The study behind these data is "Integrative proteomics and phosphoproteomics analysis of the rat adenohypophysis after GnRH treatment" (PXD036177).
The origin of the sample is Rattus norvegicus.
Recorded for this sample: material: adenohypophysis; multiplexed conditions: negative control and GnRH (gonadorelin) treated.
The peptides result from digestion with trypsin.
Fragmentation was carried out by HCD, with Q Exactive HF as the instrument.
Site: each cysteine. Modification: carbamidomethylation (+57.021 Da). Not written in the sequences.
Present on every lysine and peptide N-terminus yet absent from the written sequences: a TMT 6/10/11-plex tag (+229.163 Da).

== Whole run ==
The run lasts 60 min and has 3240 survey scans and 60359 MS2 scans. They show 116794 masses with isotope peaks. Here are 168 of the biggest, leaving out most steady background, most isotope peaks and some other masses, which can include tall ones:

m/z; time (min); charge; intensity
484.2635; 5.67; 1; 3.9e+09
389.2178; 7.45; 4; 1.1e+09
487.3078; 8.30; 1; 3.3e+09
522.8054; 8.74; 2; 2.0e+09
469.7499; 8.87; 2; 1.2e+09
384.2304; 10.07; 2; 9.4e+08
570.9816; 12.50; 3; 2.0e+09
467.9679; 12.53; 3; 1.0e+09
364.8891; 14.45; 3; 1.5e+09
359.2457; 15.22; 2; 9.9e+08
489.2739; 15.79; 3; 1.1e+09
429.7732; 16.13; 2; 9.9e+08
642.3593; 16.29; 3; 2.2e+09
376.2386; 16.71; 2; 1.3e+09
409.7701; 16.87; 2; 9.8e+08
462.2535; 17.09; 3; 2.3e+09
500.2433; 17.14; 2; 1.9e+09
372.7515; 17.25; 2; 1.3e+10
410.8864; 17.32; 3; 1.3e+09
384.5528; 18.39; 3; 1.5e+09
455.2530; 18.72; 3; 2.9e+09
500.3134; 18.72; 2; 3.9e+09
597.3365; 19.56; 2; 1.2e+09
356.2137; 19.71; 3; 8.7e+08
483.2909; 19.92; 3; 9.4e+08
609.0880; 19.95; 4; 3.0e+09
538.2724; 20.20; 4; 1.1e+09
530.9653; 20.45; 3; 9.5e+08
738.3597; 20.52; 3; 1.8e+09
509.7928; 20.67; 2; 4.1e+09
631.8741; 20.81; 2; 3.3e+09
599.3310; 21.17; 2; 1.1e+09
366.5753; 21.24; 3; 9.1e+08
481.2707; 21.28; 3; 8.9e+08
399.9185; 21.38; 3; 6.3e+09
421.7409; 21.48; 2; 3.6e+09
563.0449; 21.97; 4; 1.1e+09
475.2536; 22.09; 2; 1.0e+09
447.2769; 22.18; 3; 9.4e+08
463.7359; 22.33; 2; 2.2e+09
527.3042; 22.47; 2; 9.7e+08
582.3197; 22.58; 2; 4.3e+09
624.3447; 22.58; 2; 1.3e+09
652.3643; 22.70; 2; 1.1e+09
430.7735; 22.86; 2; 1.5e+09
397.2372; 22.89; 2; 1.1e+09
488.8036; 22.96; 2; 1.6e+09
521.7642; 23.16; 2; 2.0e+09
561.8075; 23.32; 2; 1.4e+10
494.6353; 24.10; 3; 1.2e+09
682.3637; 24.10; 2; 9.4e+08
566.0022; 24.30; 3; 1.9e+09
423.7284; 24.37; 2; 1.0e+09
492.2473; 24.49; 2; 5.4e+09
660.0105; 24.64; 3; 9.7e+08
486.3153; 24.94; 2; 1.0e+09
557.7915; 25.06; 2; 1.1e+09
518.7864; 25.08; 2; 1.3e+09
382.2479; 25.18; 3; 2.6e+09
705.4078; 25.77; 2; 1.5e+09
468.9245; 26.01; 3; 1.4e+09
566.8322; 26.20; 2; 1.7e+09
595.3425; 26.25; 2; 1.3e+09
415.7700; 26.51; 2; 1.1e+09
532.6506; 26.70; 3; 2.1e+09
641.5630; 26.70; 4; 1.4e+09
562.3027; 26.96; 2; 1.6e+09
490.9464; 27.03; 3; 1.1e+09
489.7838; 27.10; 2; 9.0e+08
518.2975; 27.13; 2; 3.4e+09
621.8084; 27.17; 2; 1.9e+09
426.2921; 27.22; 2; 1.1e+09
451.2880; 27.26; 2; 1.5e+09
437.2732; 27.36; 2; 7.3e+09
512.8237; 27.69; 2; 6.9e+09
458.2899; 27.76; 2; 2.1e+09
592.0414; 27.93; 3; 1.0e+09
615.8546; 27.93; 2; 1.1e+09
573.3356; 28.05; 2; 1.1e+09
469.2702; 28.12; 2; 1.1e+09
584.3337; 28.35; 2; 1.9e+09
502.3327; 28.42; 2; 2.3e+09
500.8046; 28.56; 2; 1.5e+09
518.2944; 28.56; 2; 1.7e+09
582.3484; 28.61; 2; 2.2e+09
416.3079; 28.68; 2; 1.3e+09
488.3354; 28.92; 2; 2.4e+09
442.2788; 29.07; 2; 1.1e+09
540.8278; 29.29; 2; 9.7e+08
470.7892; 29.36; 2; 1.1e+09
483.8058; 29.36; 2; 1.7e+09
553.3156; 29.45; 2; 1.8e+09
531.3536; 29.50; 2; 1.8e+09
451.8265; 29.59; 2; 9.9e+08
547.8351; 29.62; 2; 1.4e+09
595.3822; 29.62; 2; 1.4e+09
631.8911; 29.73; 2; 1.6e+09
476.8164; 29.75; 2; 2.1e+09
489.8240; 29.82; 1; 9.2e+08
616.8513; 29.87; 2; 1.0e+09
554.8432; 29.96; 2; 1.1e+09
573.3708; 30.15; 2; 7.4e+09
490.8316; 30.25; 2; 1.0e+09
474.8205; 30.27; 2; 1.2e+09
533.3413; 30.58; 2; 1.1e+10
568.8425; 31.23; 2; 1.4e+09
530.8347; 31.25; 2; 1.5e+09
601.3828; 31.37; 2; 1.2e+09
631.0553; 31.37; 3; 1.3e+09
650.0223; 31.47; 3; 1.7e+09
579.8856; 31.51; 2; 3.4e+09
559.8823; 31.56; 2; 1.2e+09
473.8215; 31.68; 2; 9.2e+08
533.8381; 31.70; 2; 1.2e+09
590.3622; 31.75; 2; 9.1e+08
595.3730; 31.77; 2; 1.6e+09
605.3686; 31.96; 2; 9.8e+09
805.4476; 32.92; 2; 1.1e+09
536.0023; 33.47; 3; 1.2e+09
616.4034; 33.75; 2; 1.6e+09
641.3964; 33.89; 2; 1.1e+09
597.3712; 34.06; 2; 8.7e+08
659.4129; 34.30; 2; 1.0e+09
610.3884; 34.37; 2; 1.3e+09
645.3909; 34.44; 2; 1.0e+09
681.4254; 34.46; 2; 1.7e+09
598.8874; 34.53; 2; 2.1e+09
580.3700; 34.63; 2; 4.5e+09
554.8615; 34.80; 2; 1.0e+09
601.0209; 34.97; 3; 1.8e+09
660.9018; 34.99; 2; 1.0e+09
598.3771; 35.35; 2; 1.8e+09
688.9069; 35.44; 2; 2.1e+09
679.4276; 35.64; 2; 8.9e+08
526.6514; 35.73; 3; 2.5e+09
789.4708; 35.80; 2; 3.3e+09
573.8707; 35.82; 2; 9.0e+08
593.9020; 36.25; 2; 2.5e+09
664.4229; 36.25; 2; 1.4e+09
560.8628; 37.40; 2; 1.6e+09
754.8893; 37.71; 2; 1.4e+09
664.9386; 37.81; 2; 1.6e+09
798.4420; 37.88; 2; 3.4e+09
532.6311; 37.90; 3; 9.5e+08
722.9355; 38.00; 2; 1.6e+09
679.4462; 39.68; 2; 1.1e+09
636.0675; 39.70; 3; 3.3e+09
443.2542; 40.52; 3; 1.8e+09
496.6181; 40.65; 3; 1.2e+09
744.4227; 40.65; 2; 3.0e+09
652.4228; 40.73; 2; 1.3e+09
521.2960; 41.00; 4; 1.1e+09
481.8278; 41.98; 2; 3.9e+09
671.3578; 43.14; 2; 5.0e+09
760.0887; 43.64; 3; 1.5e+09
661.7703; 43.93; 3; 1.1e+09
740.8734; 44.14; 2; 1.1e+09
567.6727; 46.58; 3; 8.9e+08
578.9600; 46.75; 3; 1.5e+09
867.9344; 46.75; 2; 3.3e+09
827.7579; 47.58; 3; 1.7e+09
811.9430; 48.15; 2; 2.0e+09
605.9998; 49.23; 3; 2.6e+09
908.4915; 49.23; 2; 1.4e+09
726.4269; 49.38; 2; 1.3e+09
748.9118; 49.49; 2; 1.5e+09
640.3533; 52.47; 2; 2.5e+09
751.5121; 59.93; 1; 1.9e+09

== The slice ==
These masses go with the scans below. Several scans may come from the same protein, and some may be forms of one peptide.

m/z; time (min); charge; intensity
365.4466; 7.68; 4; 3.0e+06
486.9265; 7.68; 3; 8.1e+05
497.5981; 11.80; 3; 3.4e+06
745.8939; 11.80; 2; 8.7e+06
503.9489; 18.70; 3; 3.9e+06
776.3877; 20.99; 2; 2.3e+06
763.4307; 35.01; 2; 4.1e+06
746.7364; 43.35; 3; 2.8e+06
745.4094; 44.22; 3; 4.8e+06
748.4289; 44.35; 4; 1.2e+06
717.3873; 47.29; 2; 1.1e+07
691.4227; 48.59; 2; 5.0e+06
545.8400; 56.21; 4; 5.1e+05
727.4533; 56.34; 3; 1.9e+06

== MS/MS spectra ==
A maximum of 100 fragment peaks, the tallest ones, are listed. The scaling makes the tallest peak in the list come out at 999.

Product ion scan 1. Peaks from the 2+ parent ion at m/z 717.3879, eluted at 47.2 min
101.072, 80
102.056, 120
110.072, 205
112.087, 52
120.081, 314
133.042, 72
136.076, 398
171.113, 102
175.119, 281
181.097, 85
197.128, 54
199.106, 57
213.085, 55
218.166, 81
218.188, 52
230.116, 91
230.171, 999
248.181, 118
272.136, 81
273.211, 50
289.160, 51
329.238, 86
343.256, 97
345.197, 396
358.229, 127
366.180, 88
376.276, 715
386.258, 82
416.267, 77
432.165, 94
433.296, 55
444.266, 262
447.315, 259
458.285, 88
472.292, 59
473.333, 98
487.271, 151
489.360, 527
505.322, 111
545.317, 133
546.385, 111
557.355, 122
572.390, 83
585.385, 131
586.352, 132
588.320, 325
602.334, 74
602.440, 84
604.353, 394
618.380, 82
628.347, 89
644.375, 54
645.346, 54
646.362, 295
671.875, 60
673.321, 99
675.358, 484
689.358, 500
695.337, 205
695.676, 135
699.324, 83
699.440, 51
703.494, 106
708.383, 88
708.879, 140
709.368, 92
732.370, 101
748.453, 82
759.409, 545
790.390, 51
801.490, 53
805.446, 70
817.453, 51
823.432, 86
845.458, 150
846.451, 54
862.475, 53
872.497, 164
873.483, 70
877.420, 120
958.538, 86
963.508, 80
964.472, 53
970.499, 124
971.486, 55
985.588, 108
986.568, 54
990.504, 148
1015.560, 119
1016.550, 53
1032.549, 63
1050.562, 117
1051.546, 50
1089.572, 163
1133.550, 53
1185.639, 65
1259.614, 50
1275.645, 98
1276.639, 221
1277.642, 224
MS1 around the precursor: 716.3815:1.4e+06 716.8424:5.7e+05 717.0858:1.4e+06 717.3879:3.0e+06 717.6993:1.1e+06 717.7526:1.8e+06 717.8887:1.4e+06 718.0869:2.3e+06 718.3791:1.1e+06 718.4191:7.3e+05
Annotated peaks:
175.119 y1+ +R
289.160 y2+ +N
675.358 y5+ +LLC
790.390 y6+ +D
877.420 y7+ +S
990.504 y8+ +I
1089.572 y9+ +V
345.197 b1+ +D
444.266 b2+ +V
557.355 b3+ +I
644.375 b4+ +S
759.409 b5+ +D
872.497 b6+ +L
985.588 b7+ +L
272.136 y2-NH3+
432.165 y3-NH3+
416.267 a2+
708.383 precursor-H2O++
708.879 precursor-NH3++
112.087 imm. R-NH3
133.042 imm. C(cam)
230.171 tag ion
Candidate sequences:
1) DVISDLLCNR | 99%

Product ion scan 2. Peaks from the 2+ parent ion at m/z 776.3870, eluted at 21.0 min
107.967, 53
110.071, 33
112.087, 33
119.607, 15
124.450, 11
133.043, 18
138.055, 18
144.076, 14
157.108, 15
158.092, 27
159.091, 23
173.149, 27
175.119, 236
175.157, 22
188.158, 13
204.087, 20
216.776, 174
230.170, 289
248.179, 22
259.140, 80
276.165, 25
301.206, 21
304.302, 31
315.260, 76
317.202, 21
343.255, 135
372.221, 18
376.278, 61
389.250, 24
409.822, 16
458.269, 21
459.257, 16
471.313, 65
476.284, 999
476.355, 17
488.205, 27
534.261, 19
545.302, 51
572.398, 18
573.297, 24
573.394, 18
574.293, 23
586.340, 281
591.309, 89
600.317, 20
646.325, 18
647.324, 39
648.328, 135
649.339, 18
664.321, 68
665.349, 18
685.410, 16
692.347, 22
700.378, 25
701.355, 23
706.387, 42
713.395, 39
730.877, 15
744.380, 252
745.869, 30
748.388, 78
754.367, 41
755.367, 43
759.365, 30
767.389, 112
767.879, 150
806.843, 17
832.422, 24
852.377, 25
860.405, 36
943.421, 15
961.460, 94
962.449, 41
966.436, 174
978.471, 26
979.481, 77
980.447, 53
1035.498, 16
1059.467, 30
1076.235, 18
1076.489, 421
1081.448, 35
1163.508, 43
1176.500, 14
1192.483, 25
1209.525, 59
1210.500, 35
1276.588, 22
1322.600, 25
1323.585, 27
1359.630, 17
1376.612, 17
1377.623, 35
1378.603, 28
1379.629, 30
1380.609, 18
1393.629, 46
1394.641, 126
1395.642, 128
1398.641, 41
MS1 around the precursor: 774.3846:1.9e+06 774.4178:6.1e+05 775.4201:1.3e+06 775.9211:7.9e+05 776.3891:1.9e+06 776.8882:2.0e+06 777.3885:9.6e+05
Annotated peaks:
175.119 y1+ +R
276.165 y2+ +T
389.250 y3+ +I
476.284 y4+ +S
591.309 y5+ +N[+0.9840]
692.347 y6+ +T
852.377 y7+ +C
966.436 y8+ +N
1081.448 y9+ +D
1209.525 y10+ +Q
343.255 b1+ +L
471.313 b2+ +Q
586.340 b3+ +D
700.378 b4+ +N
860.405 b5+ +C
961.460 b6+ +T
1076.489 b7+ +N[+0.9840]
1163.508 b8+ +S
1276.588 b9+ +I
157.108 y1-H2O+
158.092 y1-NH3+
259.140 y2-NH3+
372.221 y3-NH3+
458.269 y4-H2O+
459.257 y4-NH3+
573.297 y5-H2O+
574.293 y5-NH3+
1192.483 y10-NH3+
1059.467 b7-NH3+
1359.630 b10-H2O+
315.260 a1+
832.422 a5+
767.389 precursor-H2O++
767.879 precursor-NH3++
112.087 imm. R-NH3
133.043 imm. C(cam)
230.170 tag ion
Candidate sequences:
1) LQDNCTN[+0.9840]SITR | 99%

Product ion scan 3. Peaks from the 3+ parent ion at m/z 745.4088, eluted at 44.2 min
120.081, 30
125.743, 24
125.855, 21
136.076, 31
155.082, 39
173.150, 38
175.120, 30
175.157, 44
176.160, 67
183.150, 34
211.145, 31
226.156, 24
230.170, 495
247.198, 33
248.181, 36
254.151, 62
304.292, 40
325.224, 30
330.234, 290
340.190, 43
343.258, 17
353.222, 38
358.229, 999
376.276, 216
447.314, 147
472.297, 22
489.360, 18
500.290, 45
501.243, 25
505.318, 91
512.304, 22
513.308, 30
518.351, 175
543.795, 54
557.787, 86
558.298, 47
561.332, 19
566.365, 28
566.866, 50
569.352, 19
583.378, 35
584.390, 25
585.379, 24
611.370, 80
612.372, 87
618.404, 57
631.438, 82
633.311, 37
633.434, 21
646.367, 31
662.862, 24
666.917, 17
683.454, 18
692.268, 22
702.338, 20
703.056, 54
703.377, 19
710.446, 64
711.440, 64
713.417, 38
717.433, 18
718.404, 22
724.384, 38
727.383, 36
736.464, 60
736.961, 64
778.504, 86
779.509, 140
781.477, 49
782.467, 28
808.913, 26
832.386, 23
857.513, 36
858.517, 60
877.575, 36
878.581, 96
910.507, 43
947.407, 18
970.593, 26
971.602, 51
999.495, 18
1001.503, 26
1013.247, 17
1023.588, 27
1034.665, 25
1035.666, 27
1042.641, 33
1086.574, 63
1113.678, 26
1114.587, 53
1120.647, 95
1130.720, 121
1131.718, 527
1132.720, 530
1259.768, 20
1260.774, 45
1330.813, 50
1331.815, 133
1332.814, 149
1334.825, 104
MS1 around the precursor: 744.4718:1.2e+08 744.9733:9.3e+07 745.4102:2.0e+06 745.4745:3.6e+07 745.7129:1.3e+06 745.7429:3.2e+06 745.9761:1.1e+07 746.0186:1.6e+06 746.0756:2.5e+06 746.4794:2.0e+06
Annotated peaks:
376.276 y1+ +K
505.318 y2+ +E
618.404 y3+ +L
781.477 y4+ +Y
910.507 y5+ +E
1023.588 y6+ +L
512.304 y6++
1120.647 y7+ +P
1001.503 b7+
501.243 b7++
1114.587 b8+ +I
557.787 b8++
662.862 b10++ +PL
727.383 b11++ +E
808.913 b12++ +Y
1086.574 a8+
136.076 imm. Y
230.170 tag ion
Candidate sequences:
1) GRDEEQGIPLEYLEK | 90%
Likely also present: QPGVVFIAAK, 2+, precursor 744.47. Ions: y2+ 447.314, y3+ 518.351, b4+ 611.370, y4+ 631.438, b5+ 710.446, y5+ 778.504, b6+ 857.513, y6+ 877.575, b7+ 970.593, y9+ 1130.720

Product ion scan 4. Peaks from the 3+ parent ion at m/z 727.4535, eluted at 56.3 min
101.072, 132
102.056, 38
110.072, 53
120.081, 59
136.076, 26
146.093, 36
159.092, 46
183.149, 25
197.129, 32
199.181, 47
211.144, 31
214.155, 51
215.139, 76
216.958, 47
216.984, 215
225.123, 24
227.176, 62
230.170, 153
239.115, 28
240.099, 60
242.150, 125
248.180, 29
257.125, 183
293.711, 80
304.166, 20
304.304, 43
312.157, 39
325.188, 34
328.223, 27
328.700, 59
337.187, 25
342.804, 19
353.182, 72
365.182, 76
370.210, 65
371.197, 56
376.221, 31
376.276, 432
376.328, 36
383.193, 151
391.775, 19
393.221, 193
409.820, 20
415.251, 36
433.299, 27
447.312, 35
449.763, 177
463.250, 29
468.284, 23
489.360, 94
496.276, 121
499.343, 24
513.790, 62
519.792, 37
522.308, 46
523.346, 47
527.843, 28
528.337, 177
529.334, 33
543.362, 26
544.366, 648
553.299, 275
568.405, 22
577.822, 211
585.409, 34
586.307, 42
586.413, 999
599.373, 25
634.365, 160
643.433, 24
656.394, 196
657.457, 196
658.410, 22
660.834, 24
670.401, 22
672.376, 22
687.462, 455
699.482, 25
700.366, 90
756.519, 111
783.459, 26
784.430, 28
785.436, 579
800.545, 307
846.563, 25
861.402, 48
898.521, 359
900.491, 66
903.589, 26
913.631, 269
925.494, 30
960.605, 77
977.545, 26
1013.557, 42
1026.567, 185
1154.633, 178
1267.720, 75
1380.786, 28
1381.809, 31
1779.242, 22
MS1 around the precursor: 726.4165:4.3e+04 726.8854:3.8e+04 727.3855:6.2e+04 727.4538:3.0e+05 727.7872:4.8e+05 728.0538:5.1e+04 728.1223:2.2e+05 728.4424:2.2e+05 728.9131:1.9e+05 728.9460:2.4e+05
Annotated peaks:
376.276 y1+ +K
489.360 y2+ +I
586.413 y3+ +P
293.711 y3++
687.462 y4+ +T
800.545 y5+ +I
913.631 y6+ +I
415.251 b2+ +NA
528.337 b3+ +L
656.394 b4+ +Q
785.436 b5+ +E
898.521 b6+ +L
1154.633 b8+ +QQ
1267.720 b9+ +I
568.405 y3-H2O+
391.775 y5-H2O++
183.149 internal PI-CO
197.129 internal IT-H2O
199.181 internal II-CO
211.144 internal PI
214.155 internal LQ-CO
215.139 internal IT
227.176 internal II
242.150 internal LQ
257.125 internal QQ
328.223 internal IIT
370.210 internal LQQ
101.072 imm. Q
102.056 imm. E
230.170 tag ion
Candidate sequences:
1) NALQELQQIIITPIK | 99%

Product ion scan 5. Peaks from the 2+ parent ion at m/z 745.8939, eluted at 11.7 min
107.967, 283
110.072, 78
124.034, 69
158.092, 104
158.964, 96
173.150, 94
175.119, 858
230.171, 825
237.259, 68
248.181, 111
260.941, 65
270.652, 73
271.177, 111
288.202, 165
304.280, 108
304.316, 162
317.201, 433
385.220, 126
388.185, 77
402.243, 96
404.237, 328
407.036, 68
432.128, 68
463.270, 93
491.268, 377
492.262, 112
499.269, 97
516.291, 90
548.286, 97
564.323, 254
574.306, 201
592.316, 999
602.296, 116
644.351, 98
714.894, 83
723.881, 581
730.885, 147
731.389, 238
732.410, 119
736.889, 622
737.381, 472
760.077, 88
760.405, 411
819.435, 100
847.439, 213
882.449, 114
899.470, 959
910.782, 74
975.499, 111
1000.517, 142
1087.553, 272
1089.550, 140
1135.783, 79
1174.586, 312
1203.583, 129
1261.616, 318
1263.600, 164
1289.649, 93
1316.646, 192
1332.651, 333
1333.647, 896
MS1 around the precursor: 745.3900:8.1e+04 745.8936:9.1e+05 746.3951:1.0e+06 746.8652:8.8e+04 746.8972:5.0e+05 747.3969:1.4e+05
Annotated peaks:
175.119 y1+ +R
288.202 y2+ +L
402.243 y3+ +N
516.291 y4+ +N
644.351 y5+ +Q
731.389 y6+ +S
899.470 y8+ +PA
1000.517 y9+ +T
1087.553 y10+ +S
1174.586 y11+ +S
317.201 b1+ +S
404.237 b2+ +S
491.268 b3+ +S
592.316 b4+ +T
760.405 b6+ +PA
847.439 b7+ +S
975.499 b8+ +Q
1089.550 b9+ +N
1203.583 b10+ +N
158.092 y1-NH3+
271.177 y2-NH3+
385.220 y3-NH3+
499.269 y4-NH3+
882.449 y8-NH3+
574.306 b4-H2O+
463.270 a3+
564.323 a4+
732.410 a6+
736.889 precursor-H2O++
737.381 precursor-NH3++
230.171 tag ion
Candidate sequences:
1) SSSTPASQNNLR | 99%

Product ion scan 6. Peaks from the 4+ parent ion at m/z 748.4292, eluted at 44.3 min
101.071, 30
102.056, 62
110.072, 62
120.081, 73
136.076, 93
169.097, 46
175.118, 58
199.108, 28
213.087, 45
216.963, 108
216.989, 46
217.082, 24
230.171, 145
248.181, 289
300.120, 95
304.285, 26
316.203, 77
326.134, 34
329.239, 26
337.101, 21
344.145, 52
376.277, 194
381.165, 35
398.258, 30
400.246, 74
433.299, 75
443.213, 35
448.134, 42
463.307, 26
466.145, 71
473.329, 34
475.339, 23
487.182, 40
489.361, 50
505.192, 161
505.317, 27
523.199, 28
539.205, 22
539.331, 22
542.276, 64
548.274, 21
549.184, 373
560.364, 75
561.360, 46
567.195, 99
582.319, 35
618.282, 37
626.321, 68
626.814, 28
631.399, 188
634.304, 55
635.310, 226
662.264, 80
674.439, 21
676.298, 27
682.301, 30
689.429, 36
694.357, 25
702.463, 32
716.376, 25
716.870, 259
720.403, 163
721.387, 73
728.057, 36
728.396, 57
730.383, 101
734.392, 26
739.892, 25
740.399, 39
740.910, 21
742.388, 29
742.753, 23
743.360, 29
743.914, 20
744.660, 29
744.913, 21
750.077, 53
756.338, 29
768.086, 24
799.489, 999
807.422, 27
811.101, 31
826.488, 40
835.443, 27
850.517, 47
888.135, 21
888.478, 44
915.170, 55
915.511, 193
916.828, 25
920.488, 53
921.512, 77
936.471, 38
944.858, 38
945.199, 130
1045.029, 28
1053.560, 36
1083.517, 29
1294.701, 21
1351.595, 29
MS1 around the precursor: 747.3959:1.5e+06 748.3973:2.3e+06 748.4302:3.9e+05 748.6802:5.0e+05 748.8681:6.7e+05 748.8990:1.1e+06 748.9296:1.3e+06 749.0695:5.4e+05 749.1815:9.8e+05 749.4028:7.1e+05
Annotated peaks: -
Candidate sequences: unknown

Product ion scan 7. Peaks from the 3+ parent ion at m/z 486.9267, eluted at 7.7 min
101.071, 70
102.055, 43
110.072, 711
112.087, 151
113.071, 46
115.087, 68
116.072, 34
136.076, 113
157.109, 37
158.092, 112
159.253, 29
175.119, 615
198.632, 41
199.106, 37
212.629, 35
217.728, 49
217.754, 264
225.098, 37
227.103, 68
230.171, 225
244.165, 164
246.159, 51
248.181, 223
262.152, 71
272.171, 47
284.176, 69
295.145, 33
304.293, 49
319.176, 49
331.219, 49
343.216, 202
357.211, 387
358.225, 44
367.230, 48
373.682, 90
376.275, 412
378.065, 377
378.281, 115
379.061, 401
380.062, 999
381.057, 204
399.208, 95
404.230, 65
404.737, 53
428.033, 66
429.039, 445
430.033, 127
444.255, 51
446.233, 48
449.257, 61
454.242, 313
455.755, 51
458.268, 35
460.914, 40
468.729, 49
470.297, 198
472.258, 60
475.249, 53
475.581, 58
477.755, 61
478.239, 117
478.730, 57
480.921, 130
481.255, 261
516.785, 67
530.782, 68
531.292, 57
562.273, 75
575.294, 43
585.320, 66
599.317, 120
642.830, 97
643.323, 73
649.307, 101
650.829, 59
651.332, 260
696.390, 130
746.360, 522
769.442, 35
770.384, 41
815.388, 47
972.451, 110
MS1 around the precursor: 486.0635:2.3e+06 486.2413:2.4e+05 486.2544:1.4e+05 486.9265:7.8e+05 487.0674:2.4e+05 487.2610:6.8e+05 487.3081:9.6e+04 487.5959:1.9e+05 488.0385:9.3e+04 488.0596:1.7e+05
Annotated peaks:
175.119 y1+ +R
262.152 y2+ +S
399.208 y3+ +H
562.273 y4+ +Y
649.307 y5+ +S
746.360 y6+ +P
373.682 y6++
972.451 y8+ +PE
331.219 b1+ +T
244.165 b2++ +R
357.211 b4++ +PE
449.257 b6++ +PS
530.782 b7++ +Y
599.317 b8++ +H
642.830 b9++ +S
157.109 y1-H2O+
158.092 y1-NH3+
470.297 b2-NH3+
284.176 b3-NH3++
696.390 b4-NH3+
480.921 precursor-H2O+++
481.255 precursor-NH3+++
102.055 imm. E
110.072 imm. H
112.087 imm. R-NH3
136.076 imm. Y
230.171 tag ion
Candidate sequences:
1) TRPEPSYHSR | 99%

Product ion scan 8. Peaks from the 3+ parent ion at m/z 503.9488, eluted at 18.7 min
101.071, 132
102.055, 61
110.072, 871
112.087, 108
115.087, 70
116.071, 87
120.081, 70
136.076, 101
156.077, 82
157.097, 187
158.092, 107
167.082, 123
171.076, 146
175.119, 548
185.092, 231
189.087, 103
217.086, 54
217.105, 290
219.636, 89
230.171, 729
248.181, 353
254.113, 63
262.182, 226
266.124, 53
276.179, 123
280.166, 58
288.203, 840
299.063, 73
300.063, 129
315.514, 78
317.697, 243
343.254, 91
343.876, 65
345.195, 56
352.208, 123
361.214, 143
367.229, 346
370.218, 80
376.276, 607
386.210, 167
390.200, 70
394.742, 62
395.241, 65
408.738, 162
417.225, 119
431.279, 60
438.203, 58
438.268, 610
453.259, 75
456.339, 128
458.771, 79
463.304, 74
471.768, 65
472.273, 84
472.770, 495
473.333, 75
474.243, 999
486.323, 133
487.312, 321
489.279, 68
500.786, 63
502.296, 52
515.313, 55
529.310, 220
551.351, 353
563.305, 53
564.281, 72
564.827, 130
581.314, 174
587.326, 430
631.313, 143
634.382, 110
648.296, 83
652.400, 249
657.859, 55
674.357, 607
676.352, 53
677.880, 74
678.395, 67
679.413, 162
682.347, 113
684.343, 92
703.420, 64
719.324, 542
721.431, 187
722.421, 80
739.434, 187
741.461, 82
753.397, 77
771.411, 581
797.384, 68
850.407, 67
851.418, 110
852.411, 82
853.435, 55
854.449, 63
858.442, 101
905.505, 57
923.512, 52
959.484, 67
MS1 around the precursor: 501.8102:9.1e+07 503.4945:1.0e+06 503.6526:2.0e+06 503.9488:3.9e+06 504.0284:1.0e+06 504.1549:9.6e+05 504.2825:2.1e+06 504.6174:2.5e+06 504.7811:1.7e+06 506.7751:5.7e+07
Annotated peaks:
175.119 y1+ +R
417.225 y4+ +GQG
474.243 y5+ +G
587.326 y6+ +L
674.357 y7+ +S
771.411 y8+ +P
386.210 y8++
858.442 y9+ +S
959.484 y10+ +T
367.229 b1+ +H
438.268 b2+ +A
219.636 b2++
551.351 b3+ +L
276.179 b3++
652.400 b4+ +T
739.434 b5+ +S
370.218 b5++
923.512 b7+ +PS
158.092 y1-NH3+
753.397 y8-H2O+
563.305 y12-H2O++
634.382 b4-H2O+
317.697 b4-H2O++
361.214 b5-H2O++
905.505 b7-H2O+
453.259 b7-H2O++
157.097 internal SP-CO
167.082 internal SP-H2O
171.076 internal TS-H2O
185.092 internal SP
189.087 internal TS
101.071 imm. Q
110.072 imm. H
112.087 imm. R-NH3
230.171 tag ion
Candidate sequences:
1) HALTSPSLGGQGR | 99%

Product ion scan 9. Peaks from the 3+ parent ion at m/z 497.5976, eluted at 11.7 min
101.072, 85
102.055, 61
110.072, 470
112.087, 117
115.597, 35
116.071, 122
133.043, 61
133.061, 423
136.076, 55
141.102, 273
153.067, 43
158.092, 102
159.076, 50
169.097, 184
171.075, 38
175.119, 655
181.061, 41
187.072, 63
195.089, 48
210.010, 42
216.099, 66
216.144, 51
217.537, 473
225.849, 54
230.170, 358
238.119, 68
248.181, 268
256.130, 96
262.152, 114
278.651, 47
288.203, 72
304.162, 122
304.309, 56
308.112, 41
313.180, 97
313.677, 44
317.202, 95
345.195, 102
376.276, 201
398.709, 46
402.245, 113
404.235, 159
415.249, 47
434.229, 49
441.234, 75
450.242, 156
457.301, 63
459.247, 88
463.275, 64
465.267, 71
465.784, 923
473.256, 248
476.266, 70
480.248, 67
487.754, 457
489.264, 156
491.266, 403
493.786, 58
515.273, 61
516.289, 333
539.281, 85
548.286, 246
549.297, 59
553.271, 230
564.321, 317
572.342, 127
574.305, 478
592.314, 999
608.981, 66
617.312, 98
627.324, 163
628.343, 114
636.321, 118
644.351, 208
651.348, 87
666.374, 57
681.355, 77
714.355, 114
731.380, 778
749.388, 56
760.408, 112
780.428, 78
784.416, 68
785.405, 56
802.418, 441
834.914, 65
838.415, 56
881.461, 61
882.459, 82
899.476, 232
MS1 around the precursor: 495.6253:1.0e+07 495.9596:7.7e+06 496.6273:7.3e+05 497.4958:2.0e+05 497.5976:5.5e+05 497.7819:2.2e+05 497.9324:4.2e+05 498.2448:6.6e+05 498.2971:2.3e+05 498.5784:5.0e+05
Same neutral mass as scan 5, at another charge and at about the same time. Recurring here: that scan's b6+, y1+, y2+, y3+, y4+, y5+, y6+ and y8+.
Annotated peaks:
175.119 y1+ +R
288.203 y2+ +L
402.245 y3+ +N
516.289 y4+ +N
644.351 y5+ +Q
731.380 y6+ +S
802.418 y7+ +A
899.476 y8+ +P
450.242 y8++
317.202 b1+ +S
404.235 b2+ +S
491.266 b3+ +S
592.314 b4+ +T
760.408 b6+ +PA
158.092 y1-NH3+
627.324 y5-NH3+
714.355 y6-NH3+
881.461 y8-H2O+
441.234 y8-H2O++
473.256 b3-H2O+
574.305 b4-H2O+
463.275 a3+
564.321 a4+
141.102 internal PA-CO
159.076 internal AS
169.097 internal PA
216.099 internal SQ
238.119 internal PAS-H2O
256.130 internal PAS
101.072 imm. Q
112.087 imm. R-NH3
230.170 tag ion
Candidate sequences:
1) SSSTPASQNNLR | 99%

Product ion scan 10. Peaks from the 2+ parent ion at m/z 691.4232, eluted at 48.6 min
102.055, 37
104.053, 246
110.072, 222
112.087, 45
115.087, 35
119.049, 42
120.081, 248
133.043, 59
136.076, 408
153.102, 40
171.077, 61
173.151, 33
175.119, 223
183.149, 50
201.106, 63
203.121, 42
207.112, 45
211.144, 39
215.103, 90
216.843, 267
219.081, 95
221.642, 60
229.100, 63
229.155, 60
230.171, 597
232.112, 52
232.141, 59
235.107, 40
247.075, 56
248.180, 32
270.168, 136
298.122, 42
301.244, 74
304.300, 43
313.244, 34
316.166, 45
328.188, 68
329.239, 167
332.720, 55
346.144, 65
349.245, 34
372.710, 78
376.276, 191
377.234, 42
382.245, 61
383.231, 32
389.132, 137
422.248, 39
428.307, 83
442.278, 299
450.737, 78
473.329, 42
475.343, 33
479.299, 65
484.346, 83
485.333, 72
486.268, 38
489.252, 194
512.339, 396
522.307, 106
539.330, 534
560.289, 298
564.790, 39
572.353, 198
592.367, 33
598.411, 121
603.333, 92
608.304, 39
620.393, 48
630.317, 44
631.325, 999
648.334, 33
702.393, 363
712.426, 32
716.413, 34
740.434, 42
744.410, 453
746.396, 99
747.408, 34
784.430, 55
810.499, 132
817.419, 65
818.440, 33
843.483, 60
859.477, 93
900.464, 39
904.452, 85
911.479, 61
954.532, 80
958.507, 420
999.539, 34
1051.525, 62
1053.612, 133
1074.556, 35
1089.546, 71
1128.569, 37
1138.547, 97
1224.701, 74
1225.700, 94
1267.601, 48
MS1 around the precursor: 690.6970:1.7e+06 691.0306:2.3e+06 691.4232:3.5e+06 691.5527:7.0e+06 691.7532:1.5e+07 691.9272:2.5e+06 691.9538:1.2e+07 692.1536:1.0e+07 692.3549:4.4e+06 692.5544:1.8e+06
Annotated peaks:
175.119 y1+ +R
572.353 y5+
784.430 y7+ +PD
954.532 y9+ +GL
1053.612 y10+ +V
329.239 b1+ +V
428.307 b2+ +V
485.333 b3+ +G
598.411 b4+ +L
810.499 b6+ +PD
301.244 a1+
112.087 imm. R-NH3
230.171 tag ion
Candidate sequences:
1) VVGLPDLLGNR | 90%
Likely also present: SGDAAIVDMVPGKPMCVESFSDYPPLGR, 5+, precursor 691.55. Ions: y2+ 232.141, y4+ 442.278, b3+ 489.252, y5+ 539.330, b4+ 560.289, b5+ 631.325, y6+ 702.393, b6+ 744.410, y7+ 817.419, b7+ 843.483, y8+ 904.452, b8+ 958.507, y9+ 1051.525, b9+ 1089.546, y10+ 1138.547, y11+ 1267.601

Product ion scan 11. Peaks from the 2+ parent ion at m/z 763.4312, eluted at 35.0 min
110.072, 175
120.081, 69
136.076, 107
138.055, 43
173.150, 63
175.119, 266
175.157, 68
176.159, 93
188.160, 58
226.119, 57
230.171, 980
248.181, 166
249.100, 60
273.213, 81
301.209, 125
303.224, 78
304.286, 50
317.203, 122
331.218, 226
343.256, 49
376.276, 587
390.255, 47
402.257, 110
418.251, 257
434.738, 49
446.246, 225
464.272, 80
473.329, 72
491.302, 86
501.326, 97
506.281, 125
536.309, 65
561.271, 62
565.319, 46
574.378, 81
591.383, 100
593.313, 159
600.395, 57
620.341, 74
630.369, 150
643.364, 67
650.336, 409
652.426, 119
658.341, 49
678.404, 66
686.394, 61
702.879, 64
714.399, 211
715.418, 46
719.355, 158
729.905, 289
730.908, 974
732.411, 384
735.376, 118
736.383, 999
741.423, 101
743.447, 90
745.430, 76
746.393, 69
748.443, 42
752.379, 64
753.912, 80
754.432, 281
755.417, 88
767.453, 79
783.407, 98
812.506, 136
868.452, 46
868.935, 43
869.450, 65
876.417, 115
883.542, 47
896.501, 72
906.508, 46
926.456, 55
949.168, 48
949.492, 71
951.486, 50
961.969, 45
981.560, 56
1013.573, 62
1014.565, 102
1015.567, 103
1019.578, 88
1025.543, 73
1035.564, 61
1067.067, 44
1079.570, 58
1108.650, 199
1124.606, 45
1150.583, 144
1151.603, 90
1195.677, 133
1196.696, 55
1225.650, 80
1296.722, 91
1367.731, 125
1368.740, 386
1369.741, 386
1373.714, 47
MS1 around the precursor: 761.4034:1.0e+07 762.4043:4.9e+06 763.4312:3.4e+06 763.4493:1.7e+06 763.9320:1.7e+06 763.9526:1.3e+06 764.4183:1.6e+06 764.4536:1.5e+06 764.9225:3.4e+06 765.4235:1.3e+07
Annotated peaks:
376.276 y1+ +K
491.302 y2+ +D
620.341 y3+ +E
783.407 y4+ +Y
896.501 y5+ +L
1025.543 y6+ +E
1124.606 y7+ +V
1225.650 y8+ +T
301.209 b1+ +A
402.257 b2+ +T
501.326 b3+ +V
630.369 b4+ +E
743.447 b5+ +L
906.508 b6+ +Y
1035.564 b7+ +E
1150.583 b8+ +D
273.213 a1+
473.329 a3+
754.432 precursor-H2O++
136.076 imm. Y
230.171 tag ion
Candidate sequences:
1) ATVELYEDK | 99%

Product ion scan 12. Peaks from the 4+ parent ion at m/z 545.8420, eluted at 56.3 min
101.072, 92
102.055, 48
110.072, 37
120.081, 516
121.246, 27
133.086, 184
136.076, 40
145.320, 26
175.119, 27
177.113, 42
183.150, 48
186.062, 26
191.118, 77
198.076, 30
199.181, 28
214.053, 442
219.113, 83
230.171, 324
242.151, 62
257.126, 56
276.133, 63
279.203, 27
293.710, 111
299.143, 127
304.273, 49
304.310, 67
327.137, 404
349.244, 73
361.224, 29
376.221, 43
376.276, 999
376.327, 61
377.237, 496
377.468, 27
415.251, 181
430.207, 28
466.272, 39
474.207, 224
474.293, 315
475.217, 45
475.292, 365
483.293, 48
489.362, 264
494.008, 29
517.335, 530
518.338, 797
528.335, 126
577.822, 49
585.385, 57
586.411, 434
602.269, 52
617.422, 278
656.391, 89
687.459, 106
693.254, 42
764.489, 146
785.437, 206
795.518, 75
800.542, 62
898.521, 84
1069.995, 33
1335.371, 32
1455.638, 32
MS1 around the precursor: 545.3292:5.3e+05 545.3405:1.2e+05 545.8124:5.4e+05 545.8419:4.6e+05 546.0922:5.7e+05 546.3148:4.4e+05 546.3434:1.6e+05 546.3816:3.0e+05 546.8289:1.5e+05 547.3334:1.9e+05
The same neutral mass as scan 4, in a different charge state and at about the same time. Recurring here: that scan's b5+, b6+, y1+, y2+, y3+, y3++, y4+ and y5+.
Annotated peaks:
376.276 y1+ +K
489.362 y2+ +I
586.411 y3+ +P
293.710 y3++
687.459 y4+ +T
800.542 y5+ +I
415.251 b2+ +NA
528.335 b3+ +L
656.391 b4+ +Q
785.437 b5+ +E
898.521 b6+ +L
483.293 internal LQQI
101.072 imm. Q
102.055 imm. E
230.171 tag ion
Candidate sequences:
1) NALQELQQIIITPIK | 99%

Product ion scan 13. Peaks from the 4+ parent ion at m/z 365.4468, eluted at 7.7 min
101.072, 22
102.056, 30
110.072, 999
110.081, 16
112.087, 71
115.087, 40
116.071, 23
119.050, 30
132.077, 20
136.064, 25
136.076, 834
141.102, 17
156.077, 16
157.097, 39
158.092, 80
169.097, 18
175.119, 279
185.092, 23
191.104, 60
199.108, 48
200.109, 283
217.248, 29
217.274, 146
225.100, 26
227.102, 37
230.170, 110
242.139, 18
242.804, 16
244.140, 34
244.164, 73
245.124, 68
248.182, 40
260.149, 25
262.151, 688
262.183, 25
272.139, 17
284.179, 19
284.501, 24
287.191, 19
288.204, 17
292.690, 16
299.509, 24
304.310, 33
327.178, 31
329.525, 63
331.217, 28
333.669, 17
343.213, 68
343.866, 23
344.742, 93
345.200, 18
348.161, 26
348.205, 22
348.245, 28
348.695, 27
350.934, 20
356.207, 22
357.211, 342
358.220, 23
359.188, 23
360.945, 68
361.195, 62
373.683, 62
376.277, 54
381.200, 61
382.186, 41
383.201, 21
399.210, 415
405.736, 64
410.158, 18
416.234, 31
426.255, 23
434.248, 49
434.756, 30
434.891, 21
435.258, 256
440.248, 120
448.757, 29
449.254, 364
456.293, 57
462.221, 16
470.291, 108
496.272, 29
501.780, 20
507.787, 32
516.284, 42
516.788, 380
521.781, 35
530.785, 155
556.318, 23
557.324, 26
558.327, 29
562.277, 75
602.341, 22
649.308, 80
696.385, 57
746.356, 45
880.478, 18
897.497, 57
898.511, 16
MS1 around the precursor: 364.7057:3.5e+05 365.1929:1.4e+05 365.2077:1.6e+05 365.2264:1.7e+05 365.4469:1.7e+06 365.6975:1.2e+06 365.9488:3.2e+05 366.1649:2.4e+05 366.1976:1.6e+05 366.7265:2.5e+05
The same neutral mass as scan 7, at another charge and at about the same time. Recurring here: scan 7's b7++, y1+, y2+, y3+, y4+, y5+, y6+ and y6++.
Annotated peaks:
175.119 y1+ +R
262.151 y2+ +S
399.210 y3+ +H
200.109 y3++
562.277 y4+ +Y
649.308 y5+ +S
746.356 y6+ +P
373.683 y6++
331.217 b1+ +T
244.164 b2++ +R
292.690 b3++ +P
357.211 b4++ +E
405.736 b5++ +P
897.497 b6+ +S
449.254 b6++
530.785 b7++ +Y
158.092 y1-NH3+
244.140 y2-H2O+
245.124 y2-NH3+
381.200 y3-H2O+
382.186 y3-NH3+
191.104 y3-H2O++
470.291 b2-NH3+
284.179 b3-NH3++
696.385 b4-NH3+
348.205 b4-H2O++
348.695 b4-NH3++
880.478 b6-NH3+
440.248 b6-H2O++
521.781 b7-H2O++
360.945 precursor-H2O++++
157.097 internal PS-CO
185.092 internal PS
199.108 internal PE-CO
225.100 internal HS
227.102 internal PE
102.056 imm. E
110.072 imm. H
112.087 imm. R-NH3
136.076 imm. Y
230.170 tag ion
361.195 precursor-H2O++++ iso1
Candidate sequences:
1) TRPEPSYHSR | 99%

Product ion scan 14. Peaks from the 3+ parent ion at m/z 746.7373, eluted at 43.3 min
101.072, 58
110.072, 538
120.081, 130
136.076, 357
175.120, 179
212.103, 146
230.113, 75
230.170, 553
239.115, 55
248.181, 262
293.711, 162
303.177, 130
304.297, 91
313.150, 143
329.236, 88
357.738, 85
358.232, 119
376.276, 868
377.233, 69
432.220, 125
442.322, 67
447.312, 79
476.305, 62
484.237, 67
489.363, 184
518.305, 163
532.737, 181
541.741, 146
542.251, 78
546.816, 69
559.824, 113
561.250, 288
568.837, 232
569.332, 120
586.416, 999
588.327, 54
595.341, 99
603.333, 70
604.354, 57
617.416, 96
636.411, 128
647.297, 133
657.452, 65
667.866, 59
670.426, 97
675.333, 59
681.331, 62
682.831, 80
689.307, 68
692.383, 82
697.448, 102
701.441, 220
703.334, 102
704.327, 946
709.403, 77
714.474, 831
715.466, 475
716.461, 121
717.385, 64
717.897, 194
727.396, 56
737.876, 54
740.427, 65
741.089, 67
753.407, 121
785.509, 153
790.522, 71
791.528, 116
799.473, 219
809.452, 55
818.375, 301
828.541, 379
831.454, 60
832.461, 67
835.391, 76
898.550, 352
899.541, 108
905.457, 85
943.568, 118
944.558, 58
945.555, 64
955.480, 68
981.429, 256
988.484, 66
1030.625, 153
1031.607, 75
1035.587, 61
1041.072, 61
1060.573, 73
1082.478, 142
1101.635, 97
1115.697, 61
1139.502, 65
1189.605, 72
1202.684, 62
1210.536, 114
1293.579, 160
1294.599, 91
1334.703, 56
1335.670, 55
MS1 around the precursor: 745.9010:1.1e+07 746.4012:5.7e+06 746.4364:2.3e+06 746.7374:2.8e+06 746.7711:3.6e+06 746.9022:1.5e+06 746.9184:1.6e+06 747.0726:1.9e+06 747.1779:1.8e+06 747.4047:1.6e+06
Annotated peaks:
376.276 y1+ +K
489.363 y2+ +L
586.416 y3+ +P
293.711 y3++
715.466 y4+ +E
358.232 y4++
828.541 y5+ +I
703.334 b5+
818.375 b6+ +D
981.429 b7+ +Y
1082.478 b8+ +T
1139.502 b9+ +G
1210.536 b10+ +A
697.448 y4-H2O+
1293.579 b11-H2O+
212.103 internal TGA-H2O
230.113 internal TGA
136.076 imm. Y
230.170 tag ion
Candidate sequences:
1) TEGGEDYTGATVIEPLK | 99%

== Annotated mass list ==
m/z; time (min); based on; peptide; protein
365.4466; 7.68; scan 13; TRPEPSYHSR; Samd4b
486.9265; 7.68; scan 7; TRPEPSYHSR; Samd4b
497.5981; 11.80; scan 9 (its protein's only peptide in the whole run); SSSTPASQNNLR; Arl2bp (rests on one peptide)
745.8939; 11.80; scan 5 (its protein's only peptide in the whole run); SSSTPASQNNLR; Arl2bp (rests on one peptide)
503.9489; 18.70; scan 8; HALTSPSLGGQGR; Samd4b
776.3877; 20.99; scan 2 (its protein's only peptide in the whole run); LQDNCTN[+0.9840]SITR; Tmem120a (rests on one peptide)
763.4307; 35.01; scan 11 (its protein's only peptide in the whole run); ATVELYEDK; Pdk3 (rests on one peptide)
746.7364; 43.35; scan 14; TEGGEDYTGATVIEPLK; Pold1
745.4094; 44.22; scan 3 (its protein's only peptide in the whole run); GRDEEQGIPLEYLEK; Dck (rests on one peptide)
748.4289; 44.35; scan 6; no label; -
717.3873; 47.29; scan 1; DVISDLLCNR; Pold1
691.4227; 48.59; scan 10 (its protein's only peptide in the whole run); VVGLPDLLGNR; Telo2 (rests on one peptide)
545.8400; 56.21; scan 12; NALQELQQIIITPIK; Samd4b
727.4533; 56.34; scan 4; NALQELQQIIITPIK; Samd4b

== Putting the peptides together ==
- Scans 1 and 14: 2 peptides of DNA polymerase delta catalytic subunit (Pold1, O54747). These scans cover residues 571-587 and 862-871 of its 1103 residues.
- Scans 4, 7, 8, 12 and 13: 3 peptides of Sterile alpha motif domain containing 4B (Samd4b, A0A1W2Q6J6). These scans cover residues 160-169, 378-392 and 596-608 of its 692 residues.